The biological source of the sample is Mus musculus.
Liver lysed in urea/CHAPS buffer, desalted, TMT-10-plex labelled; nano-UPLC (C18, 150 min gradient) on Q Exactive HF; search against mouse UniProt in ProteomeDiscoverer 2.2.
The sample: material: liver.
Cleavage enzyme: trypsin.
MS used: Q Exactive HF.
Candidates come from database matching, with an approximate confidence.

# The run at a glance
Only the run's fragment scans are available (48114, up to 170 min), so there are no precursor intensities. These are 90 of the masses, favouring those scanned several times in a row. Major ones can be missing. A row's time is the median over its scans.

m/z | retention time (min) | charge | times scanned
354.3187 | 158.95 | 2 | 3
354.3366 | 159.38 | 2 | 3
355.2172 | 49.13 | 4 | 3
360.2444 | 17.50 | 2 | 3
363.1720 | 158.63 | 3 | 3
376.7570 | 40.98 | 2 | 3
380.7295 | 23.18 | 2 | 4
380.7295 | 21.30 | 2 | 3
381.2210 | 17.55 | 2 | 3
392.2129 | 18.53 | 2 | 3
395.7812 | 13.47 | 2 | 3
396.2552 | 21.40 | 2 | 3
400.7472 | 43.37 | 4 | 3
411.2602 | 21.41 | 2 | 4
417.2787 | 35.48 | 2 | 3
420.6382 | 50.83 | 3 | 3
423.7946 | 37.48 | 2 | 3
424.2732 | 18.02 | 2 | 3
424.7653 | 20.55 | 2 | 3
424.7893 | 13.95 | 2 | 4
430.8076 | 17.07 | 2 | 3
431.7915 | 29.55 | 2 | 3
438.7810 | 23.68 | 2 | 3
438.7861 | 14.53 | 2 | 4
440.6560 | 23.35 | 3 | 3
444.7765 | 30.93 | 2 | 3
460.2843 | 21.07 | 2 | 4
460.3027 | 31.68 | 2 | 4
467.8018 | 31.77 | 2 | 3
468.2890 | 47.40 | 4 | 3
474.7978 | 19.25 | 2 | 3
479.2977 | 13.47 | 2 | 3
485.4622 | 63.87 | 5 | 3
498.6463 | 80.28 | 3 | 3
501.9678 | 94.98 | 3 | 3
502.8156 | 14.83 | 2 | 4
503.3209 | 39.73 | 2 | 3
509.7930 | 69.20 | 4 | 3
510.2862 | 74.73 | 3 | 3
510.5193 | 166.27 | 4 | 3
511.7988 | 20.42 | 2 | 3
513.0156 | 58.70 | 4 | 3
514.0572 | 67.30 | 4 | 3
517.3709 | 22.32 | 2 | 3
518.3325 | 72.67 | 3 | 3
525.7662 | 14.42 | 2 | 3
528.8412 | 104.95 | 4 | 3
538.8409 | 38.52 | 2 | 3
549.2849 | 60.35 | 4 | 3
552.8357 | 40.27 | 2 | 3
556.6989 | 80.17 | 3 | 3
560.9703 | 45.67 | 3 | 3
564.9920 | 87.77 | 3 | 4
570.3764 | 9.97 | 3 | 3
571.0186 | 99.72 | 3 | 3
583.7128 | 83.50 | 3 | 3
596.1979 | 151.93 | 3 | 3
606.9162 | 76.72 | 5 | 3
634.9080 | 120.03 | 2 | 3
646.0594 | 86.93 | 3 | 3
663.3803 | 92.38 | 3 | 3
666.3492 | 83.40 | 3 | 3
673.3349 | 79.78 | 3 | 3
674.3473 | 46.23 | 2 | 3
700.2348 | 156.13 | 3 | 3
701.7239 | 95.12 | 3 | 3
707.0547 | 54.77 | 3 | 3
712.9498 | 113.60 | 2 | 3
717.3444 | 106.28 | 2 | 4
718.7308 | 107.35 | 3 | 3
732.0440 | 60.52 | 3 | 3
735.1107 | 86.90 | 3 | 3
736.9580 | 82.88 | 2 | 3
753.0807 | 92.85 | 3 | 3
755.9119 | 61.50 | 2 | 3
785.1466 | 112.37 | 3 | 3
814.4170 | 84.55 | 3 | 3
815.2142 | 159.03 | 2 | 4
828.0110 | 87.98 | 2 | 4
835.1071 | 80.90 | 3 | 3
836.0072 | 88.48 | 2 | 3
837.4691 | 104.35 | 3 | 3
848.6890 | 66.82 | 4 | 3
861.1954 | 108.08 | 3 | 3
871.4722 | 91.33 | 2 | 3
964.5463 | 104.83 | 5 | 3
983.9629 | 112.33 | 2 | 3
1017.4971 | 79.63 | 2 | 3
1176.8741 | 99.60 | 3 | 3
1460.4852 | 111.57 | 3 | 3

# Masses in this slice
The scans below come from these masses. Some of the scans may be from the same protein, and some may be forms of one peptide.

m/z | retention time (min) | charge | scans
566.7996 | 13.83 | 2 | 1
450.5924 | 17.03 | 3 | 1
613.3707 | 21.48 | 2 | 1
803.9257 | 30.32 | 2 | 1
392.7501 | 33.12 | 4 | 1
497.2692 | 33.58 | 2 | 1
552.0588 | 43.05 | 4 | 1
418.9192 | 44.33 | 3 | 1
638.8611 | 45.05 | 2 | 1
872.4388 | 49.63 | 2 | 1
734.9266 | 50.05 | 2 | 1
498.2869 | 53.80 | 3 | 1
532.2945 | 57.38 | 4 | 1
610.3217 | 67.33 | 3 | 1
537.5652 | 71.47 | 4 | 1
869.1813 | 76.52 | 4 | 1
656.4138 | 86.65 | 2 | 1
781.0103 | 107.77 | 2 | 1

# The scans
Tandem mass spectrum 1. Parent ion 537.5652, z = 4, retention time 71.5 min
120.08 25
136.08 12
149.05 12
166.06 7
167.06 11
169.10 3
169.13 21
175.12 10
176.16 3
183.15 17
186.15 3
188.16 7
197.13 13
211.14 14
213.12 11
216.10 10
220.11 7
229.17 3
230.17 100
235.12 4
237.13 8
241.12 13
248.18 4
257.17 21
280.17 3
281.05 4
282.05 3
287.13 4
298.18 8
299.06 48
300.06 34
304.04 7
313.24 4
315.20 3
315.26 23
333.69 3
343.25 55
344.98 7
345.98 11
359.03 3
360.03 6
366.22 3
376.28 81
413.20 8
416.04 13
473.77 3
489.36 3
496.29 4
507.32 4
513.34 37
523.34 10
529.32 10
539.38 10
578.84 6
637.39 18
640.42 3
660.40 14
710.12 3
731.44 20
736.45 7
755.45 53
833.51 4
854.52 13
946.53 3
Best hit: (tmt)-LPVTDVHPLSQAFHK(tmt)
How sure: 99%
Protein: ATP-binding cassette sub-family A member 6 (Abca6, Q8K441)
Peak assignments: 120.08 -> F immonium, 169.13 -> int(PV-CO), 183.15 -> int(PL-CO), 197.13 -> int(PV), 211.14 -> int(PL), 216.10 -> int(SQ), 230.17 -> intact tag, 235.12 -> int(HP), 237.13 -> int(VH), 257.17 -> y2++, 280.17 -> int(PVT-H2O), 287.13 -> int(SQA), 298.18 -> int(PVT), 315.26 -> a1, 343.25 -> b1, 366.22 -> y4++, 376.28 -> y1, 413.20 -> int(PVTD), 473.77 -> y6++, 496.29 -> b7++, 513.34 -> y2, 539.38 -> b3, 578.84 -> y8++, 640.42 -> b4, 660.40 -> y3, 731.44 -> y4, 755.45 -> b5, 854.52 -> b6, 946.53 -> y6

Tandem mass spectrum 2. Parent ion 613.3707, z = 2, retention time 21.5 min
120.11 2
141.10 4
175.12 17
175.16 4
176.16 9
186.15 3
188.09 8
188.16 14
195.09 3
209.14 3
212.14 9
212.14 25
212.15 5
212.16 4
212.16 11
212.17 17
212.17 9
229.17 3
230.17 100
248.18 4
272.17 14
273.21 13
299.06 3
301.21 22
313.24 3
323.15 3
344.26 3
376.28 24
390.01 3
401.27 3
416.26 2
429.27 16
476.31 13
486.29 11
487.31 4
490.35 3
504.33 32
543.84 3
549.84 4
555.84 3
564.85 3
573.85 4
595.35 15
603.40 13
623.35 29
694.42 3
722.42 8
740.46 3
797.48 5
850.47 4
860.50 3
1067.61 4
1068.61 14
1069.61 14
Best hit: (tmt)-AQGHVQK(tmt)
How sure: 90%
Protein: NADH:ubiquinone oxidoreductase core subunit V3 (Ndufv3, Q3U422)
Peak assignments: 230.17 -> intact tag, 273.21 -> a1, 301.21 -> b1, 323.15 -> int(QGH), 376.28 -> y1, 401.27 -> a2, 429.27 -> b2, 486.29 -> b3, 487.31 -> y2-NH3, 504.33 -> y2, 595.35 -> a4, 603.40 -> y3, 623.35 -> b4, 694.42 -> a5, 722.42 -> b5, 740.46 -> y4, 797.48 -> y5, 850.47 -> b6

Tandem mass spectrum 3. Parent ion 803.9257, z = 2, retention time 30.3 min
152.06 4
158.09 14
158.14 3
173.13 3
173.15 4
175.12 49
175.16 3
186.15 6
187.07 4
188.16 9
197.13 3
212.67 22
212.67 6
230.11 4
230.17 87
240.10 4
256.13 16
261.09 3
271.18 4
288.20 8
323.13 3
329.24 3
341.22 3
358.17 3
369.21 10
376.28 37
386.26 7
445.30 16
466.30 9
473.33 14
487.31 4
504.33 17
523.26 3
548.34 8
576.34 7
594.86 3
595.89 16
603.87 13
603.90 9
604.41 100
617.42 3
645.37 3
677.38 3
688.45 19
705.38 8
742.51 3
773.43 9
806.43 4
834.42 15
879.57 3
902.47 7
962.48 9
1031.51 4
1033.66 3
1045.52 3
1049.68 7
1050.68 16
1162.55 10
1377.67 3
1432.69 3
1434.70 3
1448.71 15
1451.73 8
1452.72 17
Best hit: SK(tmt)MEEQTQQIR
How sure: 99%
Protein: Apolipoprotein E (Apoe, P08226)
Peak assignments: 158.09 -> y1-NH3, 175.12 -> y1, 230.17 -> intact tag, 271.18 -> y2-NH3, 288.20 -> y2, 358.17 -> int(QTQ), 445.30 -> b2, 523.26 -> b7-H2O++, 548.34 -> a3, 576.34 -> b3, 645.37 -> y5, 677.38 -> a4, 705.38 -> b4, 773.43 -> y6, 806.43 -> a5, 834.42 -> b5, 902.47 -> y7, 962.48 -> b6, 1031.51 -> y8, 1045.52 -> b7-H2O, 1162.55 -> y9

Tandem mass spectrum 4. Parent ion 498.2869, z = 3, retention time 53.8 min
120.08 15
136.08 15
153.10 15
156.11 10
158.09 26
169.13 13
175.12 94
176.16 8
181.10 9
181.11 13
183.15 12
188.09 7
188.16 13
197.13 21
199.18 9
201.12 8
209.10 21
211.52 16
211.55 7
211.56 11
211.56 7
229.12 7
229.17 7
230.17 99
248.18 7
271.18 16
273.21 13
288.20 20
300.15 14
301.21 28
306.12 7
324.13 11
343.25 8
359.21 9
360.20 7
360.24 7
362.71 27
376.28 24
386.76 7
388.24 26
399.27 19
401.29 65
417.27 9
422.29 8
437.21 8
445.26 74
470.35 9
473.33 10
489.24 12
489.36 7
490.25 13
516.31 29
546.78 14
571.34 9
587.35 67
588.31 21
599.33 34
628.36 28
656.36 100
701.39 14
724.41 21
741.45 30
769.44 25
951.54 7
Best hit: (tmt)-ASGPGGLHADLLR
How sure: 99%
Protein: Succinate-semialdehyde dehydrogenase, mitochondrial (Aldh5a1, Q8BWF0)
Peak assignments: 158.09 -> y1-NH3, 175.12 -> y1, 181.11 -> int(HA-CO), 201.12 -> int(DL-CO), 209.10 -> int(HA), 229.12 -> int(DL), 230.17 -> intact tag, 271.18 -> y2-NH3, 273.21 -> a1, 288.20 -> y2, 300.15 -> int(ADL), 301.21 -> b1, 324.13 -> int(HAD), 360.24 -> a2, 362.71 -> y6++, 388.24 -> b2, 401.29 -> y3, 417.27 -> a3, 437.21 -> int(LHAD), 445.26 -> b3, 516.31 -> y4, 546.78 -> b10++, 571.34 -> a5, 587.35 -> y5, 588.31 -> y12-NH3++, 599.33 -> b5, 628.36 -> a6, 656.36 -> b6, 724.41 -> y6, 741.45 -> a7, 769.44 -> b7, 951.54 -> y9

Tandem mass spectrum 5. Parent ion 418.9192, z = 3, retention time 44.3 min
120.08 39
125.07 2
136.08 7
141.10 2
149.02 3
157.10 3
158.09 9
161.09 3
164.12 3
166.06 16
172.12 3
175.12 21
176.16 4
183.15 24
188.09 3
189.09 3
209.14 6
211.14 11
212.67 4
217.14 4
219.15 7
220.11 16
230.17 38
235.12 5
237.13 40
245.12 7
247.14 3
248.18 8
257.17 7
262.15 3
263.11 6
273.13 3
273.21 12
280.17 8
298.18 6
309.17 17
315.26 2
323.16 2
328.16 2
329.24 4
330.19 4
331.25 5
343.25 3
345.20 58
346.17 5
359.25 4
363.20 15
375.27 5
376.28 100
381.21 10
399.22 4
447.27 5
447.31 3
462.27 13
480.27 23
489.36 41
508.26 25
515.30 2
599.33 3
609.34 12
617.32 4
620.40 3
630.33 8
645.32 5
Best hit: VHPISTMIK(tmt)
How sure: 99%
Protein: L-lactate dehydrogenase A chain (Ldha, P06151)
Peak assignments: 209.14 -> a2, 230.17 -> intact tag, 237.13 -> b2, 280.17 -> int(PIS-H2O), 298.18 -> int(PIS), 359.25 -> y1-NH3, 376.28 -> y1, 399.22 -> int(PIST), 447.27 -> b4, 489.36 -> y2, 620.40 -> y3

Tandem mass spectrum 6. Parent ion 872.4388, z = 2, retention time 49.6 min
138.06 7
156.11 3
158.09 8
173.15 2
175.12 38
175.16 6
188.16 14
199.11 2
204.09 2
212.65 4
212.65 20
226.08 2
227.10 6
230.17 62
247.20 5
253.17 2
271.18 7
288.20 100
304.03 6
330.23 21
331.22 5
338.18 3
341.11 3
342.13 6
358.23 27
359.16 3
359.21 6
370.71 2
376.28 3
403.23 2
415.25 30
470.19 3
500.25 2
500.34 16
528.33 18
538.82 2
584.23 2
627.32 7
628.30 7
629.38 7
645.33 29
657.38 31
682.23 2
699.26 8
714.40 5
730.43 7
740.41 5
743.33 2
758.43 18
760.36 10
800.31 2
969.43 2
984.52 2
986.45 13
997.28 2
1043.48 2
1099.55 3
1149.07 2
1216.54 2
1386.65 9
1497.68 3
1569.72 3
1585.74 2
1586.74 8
Best hit: (tmt)-QGIETPEDQNDLR
How sure: 99%
Protein: Splicing factor 1 (Sf1, Q64213)
Peak assignments: 158.09 -> y1-NH3, 175.12 -> y1, 199.11 -> int(TP), 227.10 -> int(PE), 230.17 -> intact tag, 271.18 -> y2-NH3, 288.20 -> y2, 330.23 -> a1, 342.13 -> int(PED), 358.23 -> b1, 403.23 -> y3, 415.25 -> b2, 470.19 -> int(PEDQ), 500.25 -> y4-NH3, 500.34 -> a3, 528.33 -> b3, 584.23 -> int(PEDQN), 627.32 -> y5-H2O, 628.30 -> y5-NH3, 629.38 -> a4, 645.33 -> y5, 657.38 -> b4, 699.26 -> int(PEDQND), 730.43 -> a5, 740.41 -> b5-H2O, 743.33 -> y6-NH3, 758.43 -> b5, 760.36 -> y6, 969.43 -> y8-NH3, 984.52 -> b7, 986.45 -> y8, 1099.55 -> b8, 1216.54 -> y10, 1386.65 -> y12

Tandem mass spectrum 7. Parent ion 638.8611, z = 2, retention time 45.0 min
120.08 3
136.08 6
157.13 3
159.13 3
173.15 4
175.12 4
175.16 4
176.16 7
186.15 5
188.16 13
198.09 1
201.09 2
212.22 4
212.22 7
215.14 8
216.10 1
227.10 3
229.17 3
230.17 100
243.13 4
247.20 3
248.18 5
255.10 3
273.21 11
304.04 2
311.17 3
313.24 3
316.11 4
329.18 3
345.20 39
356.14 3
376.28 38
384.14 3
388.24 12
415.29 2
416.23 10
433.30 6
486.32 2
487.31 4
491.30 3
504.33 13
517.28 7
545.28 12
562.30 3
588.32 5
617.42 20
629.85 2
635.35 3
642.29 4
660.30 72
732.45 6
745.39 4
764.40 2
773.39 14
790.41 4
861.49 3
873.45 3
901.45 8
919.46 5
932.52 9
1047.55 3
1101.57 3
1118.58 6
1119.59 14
Best hit: (tmt)-DAEDLQK(tmt)
How sure: 99%
Protein: Apolipoprotein E (Apoe, P08226)
Peak assignments: 201.09 -> int(AE), 230.17 -> intact tag, 316.11 -> int(AED), 345.20 -> b1, 376.28 -> y1, 388.24 -> a2, 416.23 -> b2, 486.32 -> y2-H2O, 487.31 -> y2-NH3, 504.33 -> y2, 517.28 -> a3, 545.28 -> b3, 617.42 -> y3, 629.85 -> precursor-H2O++, 642.29 -> b4-H2O, 660.30 -> b4, 732.45 -> y4, 745.39 -> a5, 773.39 -> b5, 861.49 -> y5, 873.45 -> a6, 901.45 -> b6, 932.52 -> y6

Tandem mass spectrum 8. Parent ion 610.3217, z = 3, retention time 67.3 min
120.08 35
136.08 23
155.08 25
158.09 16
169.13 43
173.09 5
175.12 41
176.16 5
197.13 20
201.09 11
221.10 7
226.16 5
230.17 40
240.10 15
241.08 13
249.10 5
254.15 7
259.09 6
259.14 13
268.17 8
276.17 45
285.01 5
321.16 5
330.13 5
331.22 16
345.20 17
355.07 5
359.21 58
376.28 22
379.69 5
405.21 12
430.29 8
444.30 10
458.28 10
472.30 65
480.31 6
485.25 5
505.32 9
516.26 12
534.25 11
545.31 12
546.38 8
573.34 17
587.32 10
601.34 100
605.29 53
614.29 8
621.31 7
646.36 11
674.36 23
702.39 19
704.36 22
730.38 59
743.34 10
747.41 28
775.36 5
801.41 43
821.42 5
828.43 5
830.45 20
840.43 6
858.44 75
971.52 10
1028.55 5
Best hit: (tmt)-ELEEQLGPVAEETR
How sure: 99%
Protein: Apolipoprotein E (Apoe, P08226)
Peak assignments: 155.08 -> int(GP), 158.09 -> y1-NH3, 169.13 -> int(PV-CO), 173.09 -> int(AE-CO), 175.12 -> y1, 197.13 -> int(PV), 201.09 -> int(AE), 230.17 -> intact tag, 241.08 -> int(EE-H2O), 254.15 -> int(GPV), 259.09 -> int(EE), 259.14 -> y2-NH3, 268.17 -> int(LGP), 276.17 -> y2, 330.13 -> int(AEE), 331.22 -> a1, 359.21 -> b1, 405.21 -> y3, 444.30 -> a2, 472.30 -> b2, 534.25 -> y4, 573.34 -> a3, 601.34 -> b3, 605.29 -> y5, 702.39 -> a4, 704.36 -> y6, 730.38 -> b4, 801.41 -> y7, 830.45 -> a5, 840.43 -> b5-H2O, 858.44 -> b5, 971.52 -> b6, 1028.55 -> b7

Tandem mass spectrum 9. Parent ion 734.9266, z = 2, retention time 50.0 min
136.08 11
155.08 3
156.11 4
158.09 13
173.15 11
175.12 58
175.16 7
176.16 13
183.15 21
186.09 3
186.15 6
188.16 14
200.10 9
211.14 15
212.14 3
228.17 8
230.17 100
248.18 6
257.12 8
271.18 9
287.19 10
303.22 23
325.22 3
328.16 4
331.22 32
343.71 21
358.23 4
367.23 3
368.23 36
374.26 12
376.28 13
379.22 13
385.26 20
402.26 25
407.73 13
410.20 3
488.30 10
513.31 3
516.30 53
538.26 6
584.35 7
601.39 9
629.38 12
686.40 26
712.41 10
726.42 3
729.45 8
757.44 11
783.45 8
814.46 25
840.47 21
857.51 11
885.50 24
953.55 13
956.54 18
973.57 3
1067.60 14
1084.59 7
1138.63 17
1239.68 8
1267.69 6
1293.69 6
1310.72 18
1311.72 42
Best hit: (tmt)-TANLGAGAAQPLR
How sure: 99%
Protein: Apolipoprotein E (Apoe, P08226)
Peak assignments: 158.09 -> y1-NH3, 175.12 -> y1, 183.15 -> int(PL-CO), 186.09 -> int(AN), 200.10 -> int(AQ), 211.14 -> int(PL), 230.17 -> intact tag, 257.12 -> int(GAGA), 271.18 -> y2-NH3, 303.22 -> a1, 328.16 -> int(GAAQ), 331.22 -> b1, 368.23 -> y3-NH3, 374.26 -> a2, 385.26 -> y3, 402.26 -> b2, 488.30 -> a3, 513.31 -> y4, 516.30 -> b3, 584.35 -> y5, 601.39 -> a4, 629.38 -> b4, 686.40 -> b5, 712.41 -> y7, 726.42 -> precursor-NH3++, 729.45 -> a6, 757.44 -> b6, 783.45 -> y8, 814.46 -> b7, 840.47 -> y9, 857.51 -> a8, 885.50 -> b8, 953.55 -> y10, 956.54 -> b9, 1067.60 -> y11, 1084.59 -> b10, 1138.63 -> y12

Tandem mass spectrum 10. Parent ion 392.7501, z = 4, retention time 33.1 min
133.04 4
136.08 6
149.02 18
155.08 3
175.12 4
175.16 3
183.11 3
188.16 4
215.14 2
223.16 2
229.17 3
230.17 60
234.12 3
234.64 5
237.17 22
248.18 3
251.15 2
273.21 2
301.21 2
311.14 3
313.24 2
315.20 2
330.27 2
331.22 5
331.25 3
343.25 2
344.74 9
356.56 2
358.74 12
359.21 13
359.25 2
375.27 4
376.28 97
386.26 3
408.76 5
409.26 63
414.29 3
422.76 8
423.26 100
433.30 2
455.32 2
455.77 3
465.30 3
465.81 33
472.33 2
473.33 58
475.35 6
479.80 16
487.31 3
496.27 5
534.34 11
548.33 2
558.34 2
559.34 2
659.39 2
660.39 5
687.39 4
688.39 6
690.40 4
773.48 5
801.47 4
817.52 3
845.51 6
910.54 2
Best hit: (tmt)-EK(tmt)ELHPK(tmt)
How sure: 99%
Protein: NADH:ubiquinone oxidoreductase core subunit V3 (Ndufv3, Q3U422)
Peak assignments: 223.16 -> int(LH-CO), 230.17 -> intact tag, 237.17 -> y2++, 251.15 -> int(LH), 331.22 -> a1, 358.74 -> b2++, 359.21 -> b1, 359.25 -> y1-NH3, 376.28 -> y1, 423.26 -> b3++, 455.32 -> y2-H2O, 473.33 -> y2, 479.80 -> b4++, 487.31 -> int(K(tmt)E), 548.33 -> b5++, 817.52 -> a3, 845.51 -> b3

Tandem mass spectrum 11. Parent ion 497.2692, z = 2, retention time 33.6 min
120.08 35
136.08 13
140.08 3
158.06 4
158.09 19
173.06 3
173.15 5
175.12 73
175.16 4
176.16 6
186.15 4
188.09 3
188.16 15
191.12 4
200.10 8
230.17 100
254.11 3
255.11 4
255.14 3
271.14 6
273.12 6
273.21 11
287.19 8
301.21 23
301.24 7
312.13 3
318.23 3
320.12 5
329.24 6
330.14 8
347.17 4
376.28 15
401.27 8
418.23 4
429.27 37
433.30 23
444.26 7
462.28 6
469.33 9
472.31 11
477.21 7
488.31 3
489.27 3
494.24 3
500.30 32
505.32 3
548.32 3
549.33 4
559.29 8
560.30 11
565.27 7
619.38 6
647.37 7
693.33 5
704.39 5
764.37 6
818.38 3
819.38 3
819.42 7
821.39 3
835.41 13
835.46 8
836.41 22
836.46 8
Best hit: (tmt)-AQAFGDR
How sure: 99%
Protein: Apolipoprotein E (Apoe, P08226)
Peak assignments: 120.08 -> F immonium, 158.09 -> y1-NH3, 173.06 -> int(GD), 175.12 -> y1, 200.10 -> int(QA), 230.17 -> intact tag, 273.12 -> y2-NH3, 273.21 -> a1, 301.21 -> b1, 320.12 -> int(FGD), 330.14 -> y3-NH3, 347.17 -> y3, 401.27 -> a2, 429.27 -> b2, 472.31 -> a3, 477.21 -> y4-NH3, 494.24 -> y4, 500.30 -> b3, 565.27 -> y5, 619.38 -> a4, 647.37 -> b4, 693.33 -> y6, 704.39 -> b5, 819.42 -> b6

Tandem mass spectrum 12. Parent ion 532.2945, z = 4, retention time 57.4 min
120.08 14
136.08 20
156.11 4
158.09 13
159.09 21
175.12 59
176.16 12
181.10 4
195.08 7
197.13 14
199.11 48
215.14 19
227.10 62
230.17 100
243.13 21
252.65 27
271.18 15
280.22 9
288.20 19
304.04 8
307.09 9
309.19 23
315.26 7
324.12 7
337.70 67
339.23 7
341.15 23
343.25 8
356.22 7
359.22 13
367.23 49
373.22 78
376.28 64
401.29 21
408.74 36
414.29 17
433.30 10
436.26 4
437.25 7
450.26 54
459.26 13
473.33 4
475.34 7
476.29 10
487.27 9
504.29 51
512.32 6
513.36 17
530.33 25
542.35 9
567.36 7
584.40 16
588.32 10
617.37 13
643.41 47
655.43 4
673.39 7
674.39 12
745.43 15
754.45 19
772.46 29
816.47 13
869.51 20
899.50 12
Best hit: (tmt)-HHLGAATPENPEIELLR
How sure: 99%
Protein: c-Myc-binding protein (Mycbp, Q9EQS3)
Peak assignments: 158.09 -> y1-NH3, 175.12 -> y1, 181.10 -> int(TP-H2O), 199.11 -> int(TP), 215.14 -> int(EI-CO), 227.10 -> int(PE), 230.17 -> intact tag, 243.13 -> int(EI), 252.65 -> b2++, 271.18 -> y2-NH3, 288.20 -> y2, 309.19 -> b3++, 337.70 -> b4++, 339.23 -> a1, 341.15 -> int(PEN), 356.22 -> int(IEL), 367.23 -> b1, 373.22 -> b5++, 401.29 -> y3, 408.74 -> b6++, 450.26 -> b7-H2O++, 459.26 -> b7++, 476.29 -> a2, 504.29 -> b2, 512.32 -> y4-H2O, 530.33 -> y4, 617.37 -> b3, 643.41 -> y5, 674.39 -> b4, 745.43 -> b5, 754.45 -> y6-H2O, 772.46 -> y6, 816.47 -> b6, 869.51 -> y7, 899.50 -> b7-H2O

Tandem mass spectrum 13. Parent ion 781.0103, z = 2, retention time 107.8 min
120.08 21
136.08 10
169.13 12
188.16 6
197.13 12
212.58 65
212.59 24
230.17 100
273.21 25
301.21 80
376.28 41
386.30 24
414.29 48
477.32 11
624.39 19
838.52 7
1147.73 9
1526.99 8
Best hit: (tmt)-ALPVLTLFTK(tmt)
How sure: 99%
Protein: Glutaredoxin-like protein C5orf63 homolog (Q9CWB7)
Peak assignments: 120.08 -> F immonium, 169.13 -> int(PV-CO), 197.13 -> int(PV), 230.17 -> intact tag, 273.21 -> a1, 301.21 -> b1, 376.28 -> y1, 386.30 -> a2, 414.29 -> b2, 477.32 -> y2, 624.39 -> y3, 838.52 -> y5, 1147.73 -> y8

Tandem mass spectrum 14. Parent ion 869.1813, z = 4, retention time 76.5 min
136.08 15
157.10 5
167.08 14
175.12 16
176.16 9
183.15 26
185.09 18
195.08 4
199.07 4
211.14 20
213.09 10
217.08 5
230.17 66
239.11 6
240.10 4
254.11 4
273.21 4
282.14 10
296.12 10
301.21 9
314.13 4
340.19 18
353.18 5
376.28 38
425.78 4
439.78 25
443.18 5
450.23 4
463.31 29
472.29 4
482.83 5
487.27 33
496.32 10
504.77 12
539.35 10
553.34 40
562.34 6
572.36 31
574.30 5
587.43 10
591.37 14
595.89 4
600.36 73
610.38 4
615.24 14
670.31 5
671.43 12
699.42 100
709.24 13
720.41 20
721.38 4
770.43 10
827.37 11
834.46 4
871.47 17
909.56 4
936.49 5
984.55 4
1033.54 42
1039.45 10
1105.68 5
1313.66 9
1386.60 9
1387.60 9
Best hit: (tmt)-AEGLVPLEC(cam)DPPSSVSDTTQQPSEEQSK(tmt)
How sure: 90%
Protein: AN1-type zinc finger protein 6 (Zfand6, Q9DCH6)
Peak assignments: 230.17 -> intact tag, 273.21 -> a1, 282.14 -> int(PPS), 296.12 -> int(PSE-H2O), 301.21 -> b1, 314.13 -> int(PSE), 340.19 -> int(PLE), 376.28 -> y1, 443.18 -> int(PSEE), 463.31 -> y2, 487.27 -> b3, 572.36 -> a4, 591.37 -> y3, 600.36 -> b4, 615.24 -> int(PLEC(cam)D), 671.43 -> a5, 699.42 -> b5, 720.41 -> y4, 909.56 -> b7, 936.49 -> y6, 1033.54 -> y7, 1313.66 -> b10

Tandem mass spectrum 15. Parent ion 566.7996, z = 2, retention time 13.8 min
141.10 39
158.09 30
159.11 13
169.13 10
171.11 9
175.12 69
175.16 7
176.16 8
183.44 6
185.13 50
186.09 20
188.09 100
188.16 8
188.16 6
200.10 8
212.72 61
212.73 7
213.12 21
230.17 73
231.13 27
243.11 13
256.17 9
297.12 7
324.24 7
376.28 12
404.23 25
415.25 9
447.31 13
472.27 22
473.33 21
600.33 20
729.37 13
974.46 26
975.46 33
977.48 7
Best hit: (tmt)-GQGQEGTAR
How sure: 98%
Protein: Isoform 7 of Sorbin and SH3 domain-containing protein 1 (Sorbs1, Q62417-7) (or a close relative)
Peak assignments: 158.09 -> y1-NH3, 175.12 -> y1, 230.17 -> intact tag, 404.23 -> y4, 415.25 -> b2, 472.27 -> b3, 600.33 -> b4, 729.37 -> b5

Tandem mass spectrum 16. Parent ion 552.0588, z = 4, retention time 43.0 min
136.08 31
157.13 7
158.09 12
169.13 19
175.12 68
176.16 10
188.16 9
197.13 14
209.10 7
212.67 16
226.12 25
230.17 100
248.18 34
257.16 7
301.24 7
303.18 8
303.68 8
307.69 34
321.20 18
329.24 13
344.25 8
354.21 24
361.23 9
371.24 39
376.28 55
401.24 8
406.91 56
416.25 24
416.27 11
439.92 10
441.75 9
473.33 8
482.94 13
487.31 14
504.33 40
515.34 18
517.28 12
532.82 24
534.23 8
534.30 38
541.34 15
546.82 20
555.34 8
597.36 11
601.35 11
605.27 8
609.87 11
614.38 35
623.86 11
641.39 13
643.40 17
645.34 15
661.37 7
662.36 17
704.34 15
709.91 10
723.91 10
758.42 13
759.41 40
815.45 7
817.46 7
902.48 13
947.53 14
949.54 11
Best hit: (tmt)-RLDERPIHAEPQYPVR
How sure: 99%
Protein: Cadherin-2 (Cdh2, P15116)
Peak assignments: 136.08 -> Y immonium, 158.09 -> y1-NH3, 169.13 -> int(PV-CO), 175.12 -> y1, 197.13 -> int(PV), 209.10 -> int(HA), 226.12 -> int(PQ), 230.17 -> intact tag, 257.16 -> y2-NH3, 307.69 -> b3++, 354.21 -> y3-NH3, 371.24 -> y3, 416.25 -> b8+++, 439.92 -> b9+++, 441.75 -> b5-NH3++, 482.94 -> b10+++, 517.28 -> y4-NH3, 534.30 -> y4, 546.82 -> b7-NH3++, 555.34 -> b7++, 597.36 -> b3-NH3, 614.38 -> b3, 623.86 -> b8++, 645.34 -> y5-NH3, 662.36 -> y5, 723.91 -> b10++, 759.41 -> y6

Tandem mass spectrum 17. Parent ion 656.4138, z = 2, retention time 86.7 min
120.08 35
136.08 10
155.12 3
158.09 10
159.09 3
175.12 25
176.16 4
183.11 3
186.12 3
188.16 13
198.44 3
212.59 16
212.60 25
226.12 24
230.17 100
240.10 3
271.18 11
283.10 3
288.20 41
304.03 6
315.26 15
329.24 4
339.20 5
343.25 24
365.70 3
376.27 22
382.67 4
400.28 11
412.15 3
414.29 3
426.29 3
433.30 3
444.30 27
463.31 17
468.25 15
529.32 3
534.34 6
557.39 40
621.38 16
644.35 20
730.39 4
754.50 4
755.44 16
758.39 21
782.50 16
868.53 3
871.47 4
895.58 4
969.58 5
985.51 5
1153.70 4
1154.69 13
Best hit: (tmt)-LTLPQLEIR
How sure: 99%
Protein: Angiotensinogen (Agt, P11859)
Peak assignments: 158.09 -> y1-NH3, 175.12 -> y1, 230.17 -> intact tag, 271.18 -> y2-NH3, 288.20 -> y2, 315.26 -> a1, 339.20 -> int(LPQ), 343.25 -> b1, 426.29 -> b2-H2O, 444.30 -> b2, 468.25 -> int(PQLE), 557.39 -> b3, 754.50 -> a5, 755.44 -> y6, 782.50 -> b5, 868.53 -> y7, 895.58 -> b6, 969.58 -> y8
Likely co-fragmented peptide: (tmt)-LGEDNINVVEGNEQFISASK(tmt) (4+, m/z 656.10): 376.27 -> y1, 400.28 -> b2, 463.31 -> y2, 529.32 -> b3, 534.34 -> y3, 621.38 -> y4, 644.35 -> b4, 758.39 -> b5, 871.47 -> b6, 985.51 -> b7

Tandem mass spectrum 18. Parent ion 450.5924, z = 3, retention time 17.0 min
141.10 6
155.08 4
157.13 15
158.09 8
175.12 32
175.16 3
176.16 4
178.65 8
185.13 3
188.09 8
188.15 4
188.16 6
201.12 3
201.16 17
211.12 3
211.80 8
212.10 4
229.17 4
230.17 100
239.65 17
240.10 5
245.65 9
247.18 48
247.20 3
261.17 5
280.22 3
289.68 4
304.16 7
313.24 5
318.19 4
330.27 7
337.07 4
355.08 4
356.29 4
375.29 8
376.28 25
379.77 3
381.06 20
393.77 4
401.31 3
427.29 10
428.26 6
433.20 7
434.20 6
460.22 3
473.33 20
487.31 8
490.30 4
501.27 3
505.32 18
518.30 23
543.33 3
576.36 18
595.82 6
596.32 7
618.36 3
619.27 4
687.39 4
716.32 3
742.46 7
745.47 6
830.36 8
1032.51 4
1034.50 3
Best hit: (tmt)-K(tmt)AQESGDR via the M+1 peak
How sure: 45%
Protein: Protein FAM25A (Fam25a, Q8CF02), if the peptide is right
Peak assignments: 158.09 -> y1-NH3, 175.12 -> y1, 230.17 -> intact tag, 393.77 -> b3++, 434.20 -> y4

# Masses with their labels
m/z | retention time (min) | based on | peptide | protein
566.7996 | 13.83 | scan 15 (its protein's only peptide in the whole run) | (tmt)-GQGQEGTAR | Sorbs1 (or a close relative) (rests on one peptide)
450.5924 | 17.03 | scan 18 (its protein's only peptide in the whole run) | (tmt)-K(tmt)AQESGDR via the M+1 peak (only a guess) | Fam25a, if the peptide is right (rests on one peptide)
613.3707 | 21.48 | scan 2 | (tmt)-AQGHVQK(tmt) | Ndufv3
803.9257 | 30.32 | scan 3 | SK(tmt)MEEQTQQIR | Apoe
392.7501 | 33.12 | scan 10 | (tmt)-EK(tmt)ELHPK(tmt) | Ndufv3
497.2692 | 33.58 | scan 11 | (tmt)-AQAFGDR | Apoe
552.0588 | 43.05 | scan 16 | (tmt)-RLDERPIHAEPQYPVR | Cdh2
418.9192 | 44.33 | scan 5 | VHPISTMIK(tmt) | Ldha
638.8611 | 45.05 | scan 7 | (tmt)-DAEDLQK(tmt) | Apoe
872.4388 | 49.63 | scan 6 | (tmt)-QGIETPEDQNDLR | Sf1
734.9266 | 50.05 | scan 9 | (tmt)-TANLGAGAAQPLR | Apoe
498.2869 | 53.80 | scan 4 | (tmt)-ASGPGGLHADLLR | Aldh5a1
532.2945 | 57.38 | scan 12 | (tmt)-HHLGAATPENPEIELLR | Mycbp
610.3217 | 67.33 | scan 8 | (tmt)-ELEEQLGPVAEETR | Apoe
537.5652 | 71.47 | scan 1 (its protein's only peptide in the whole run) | (tmt)-LPVTDVHPLSQAFHK(tmt) | Abca6 (rests on one peptide)
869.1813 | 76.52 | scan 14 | (tmt)-AEGLVPLEC(cam)DPPSSVSDTTQQPSEEQSK(tmt) | Zfand6
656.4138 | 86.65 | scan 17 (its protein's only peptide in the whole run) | (tmt)-LTLPQLEIR | Agt (rests on one peptide)
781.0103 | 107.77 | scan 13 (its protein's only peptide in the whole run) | (tmt)-ALPVLTLFTK(tmt) | Glutaredoxin-like protein C5orf63 homolog (Q9CWB7) (rests on one peptide)

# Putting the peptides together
- Scans 2 and 10: 2 peptides of NADH:ubiquinone oxidoreductase core subunit V3 (Ndufv3, Q3U422). These scans cover residues 45-51 and 141-147 of its 468 residues.
- Scans 3, 7, 8, 9 and 11: 5 peptides of Apolipoprotein E (Apoe, P08226). These scans cover residues 87-100, 161-167, 202-214, 217-223 and 251-261 of its 311 residues.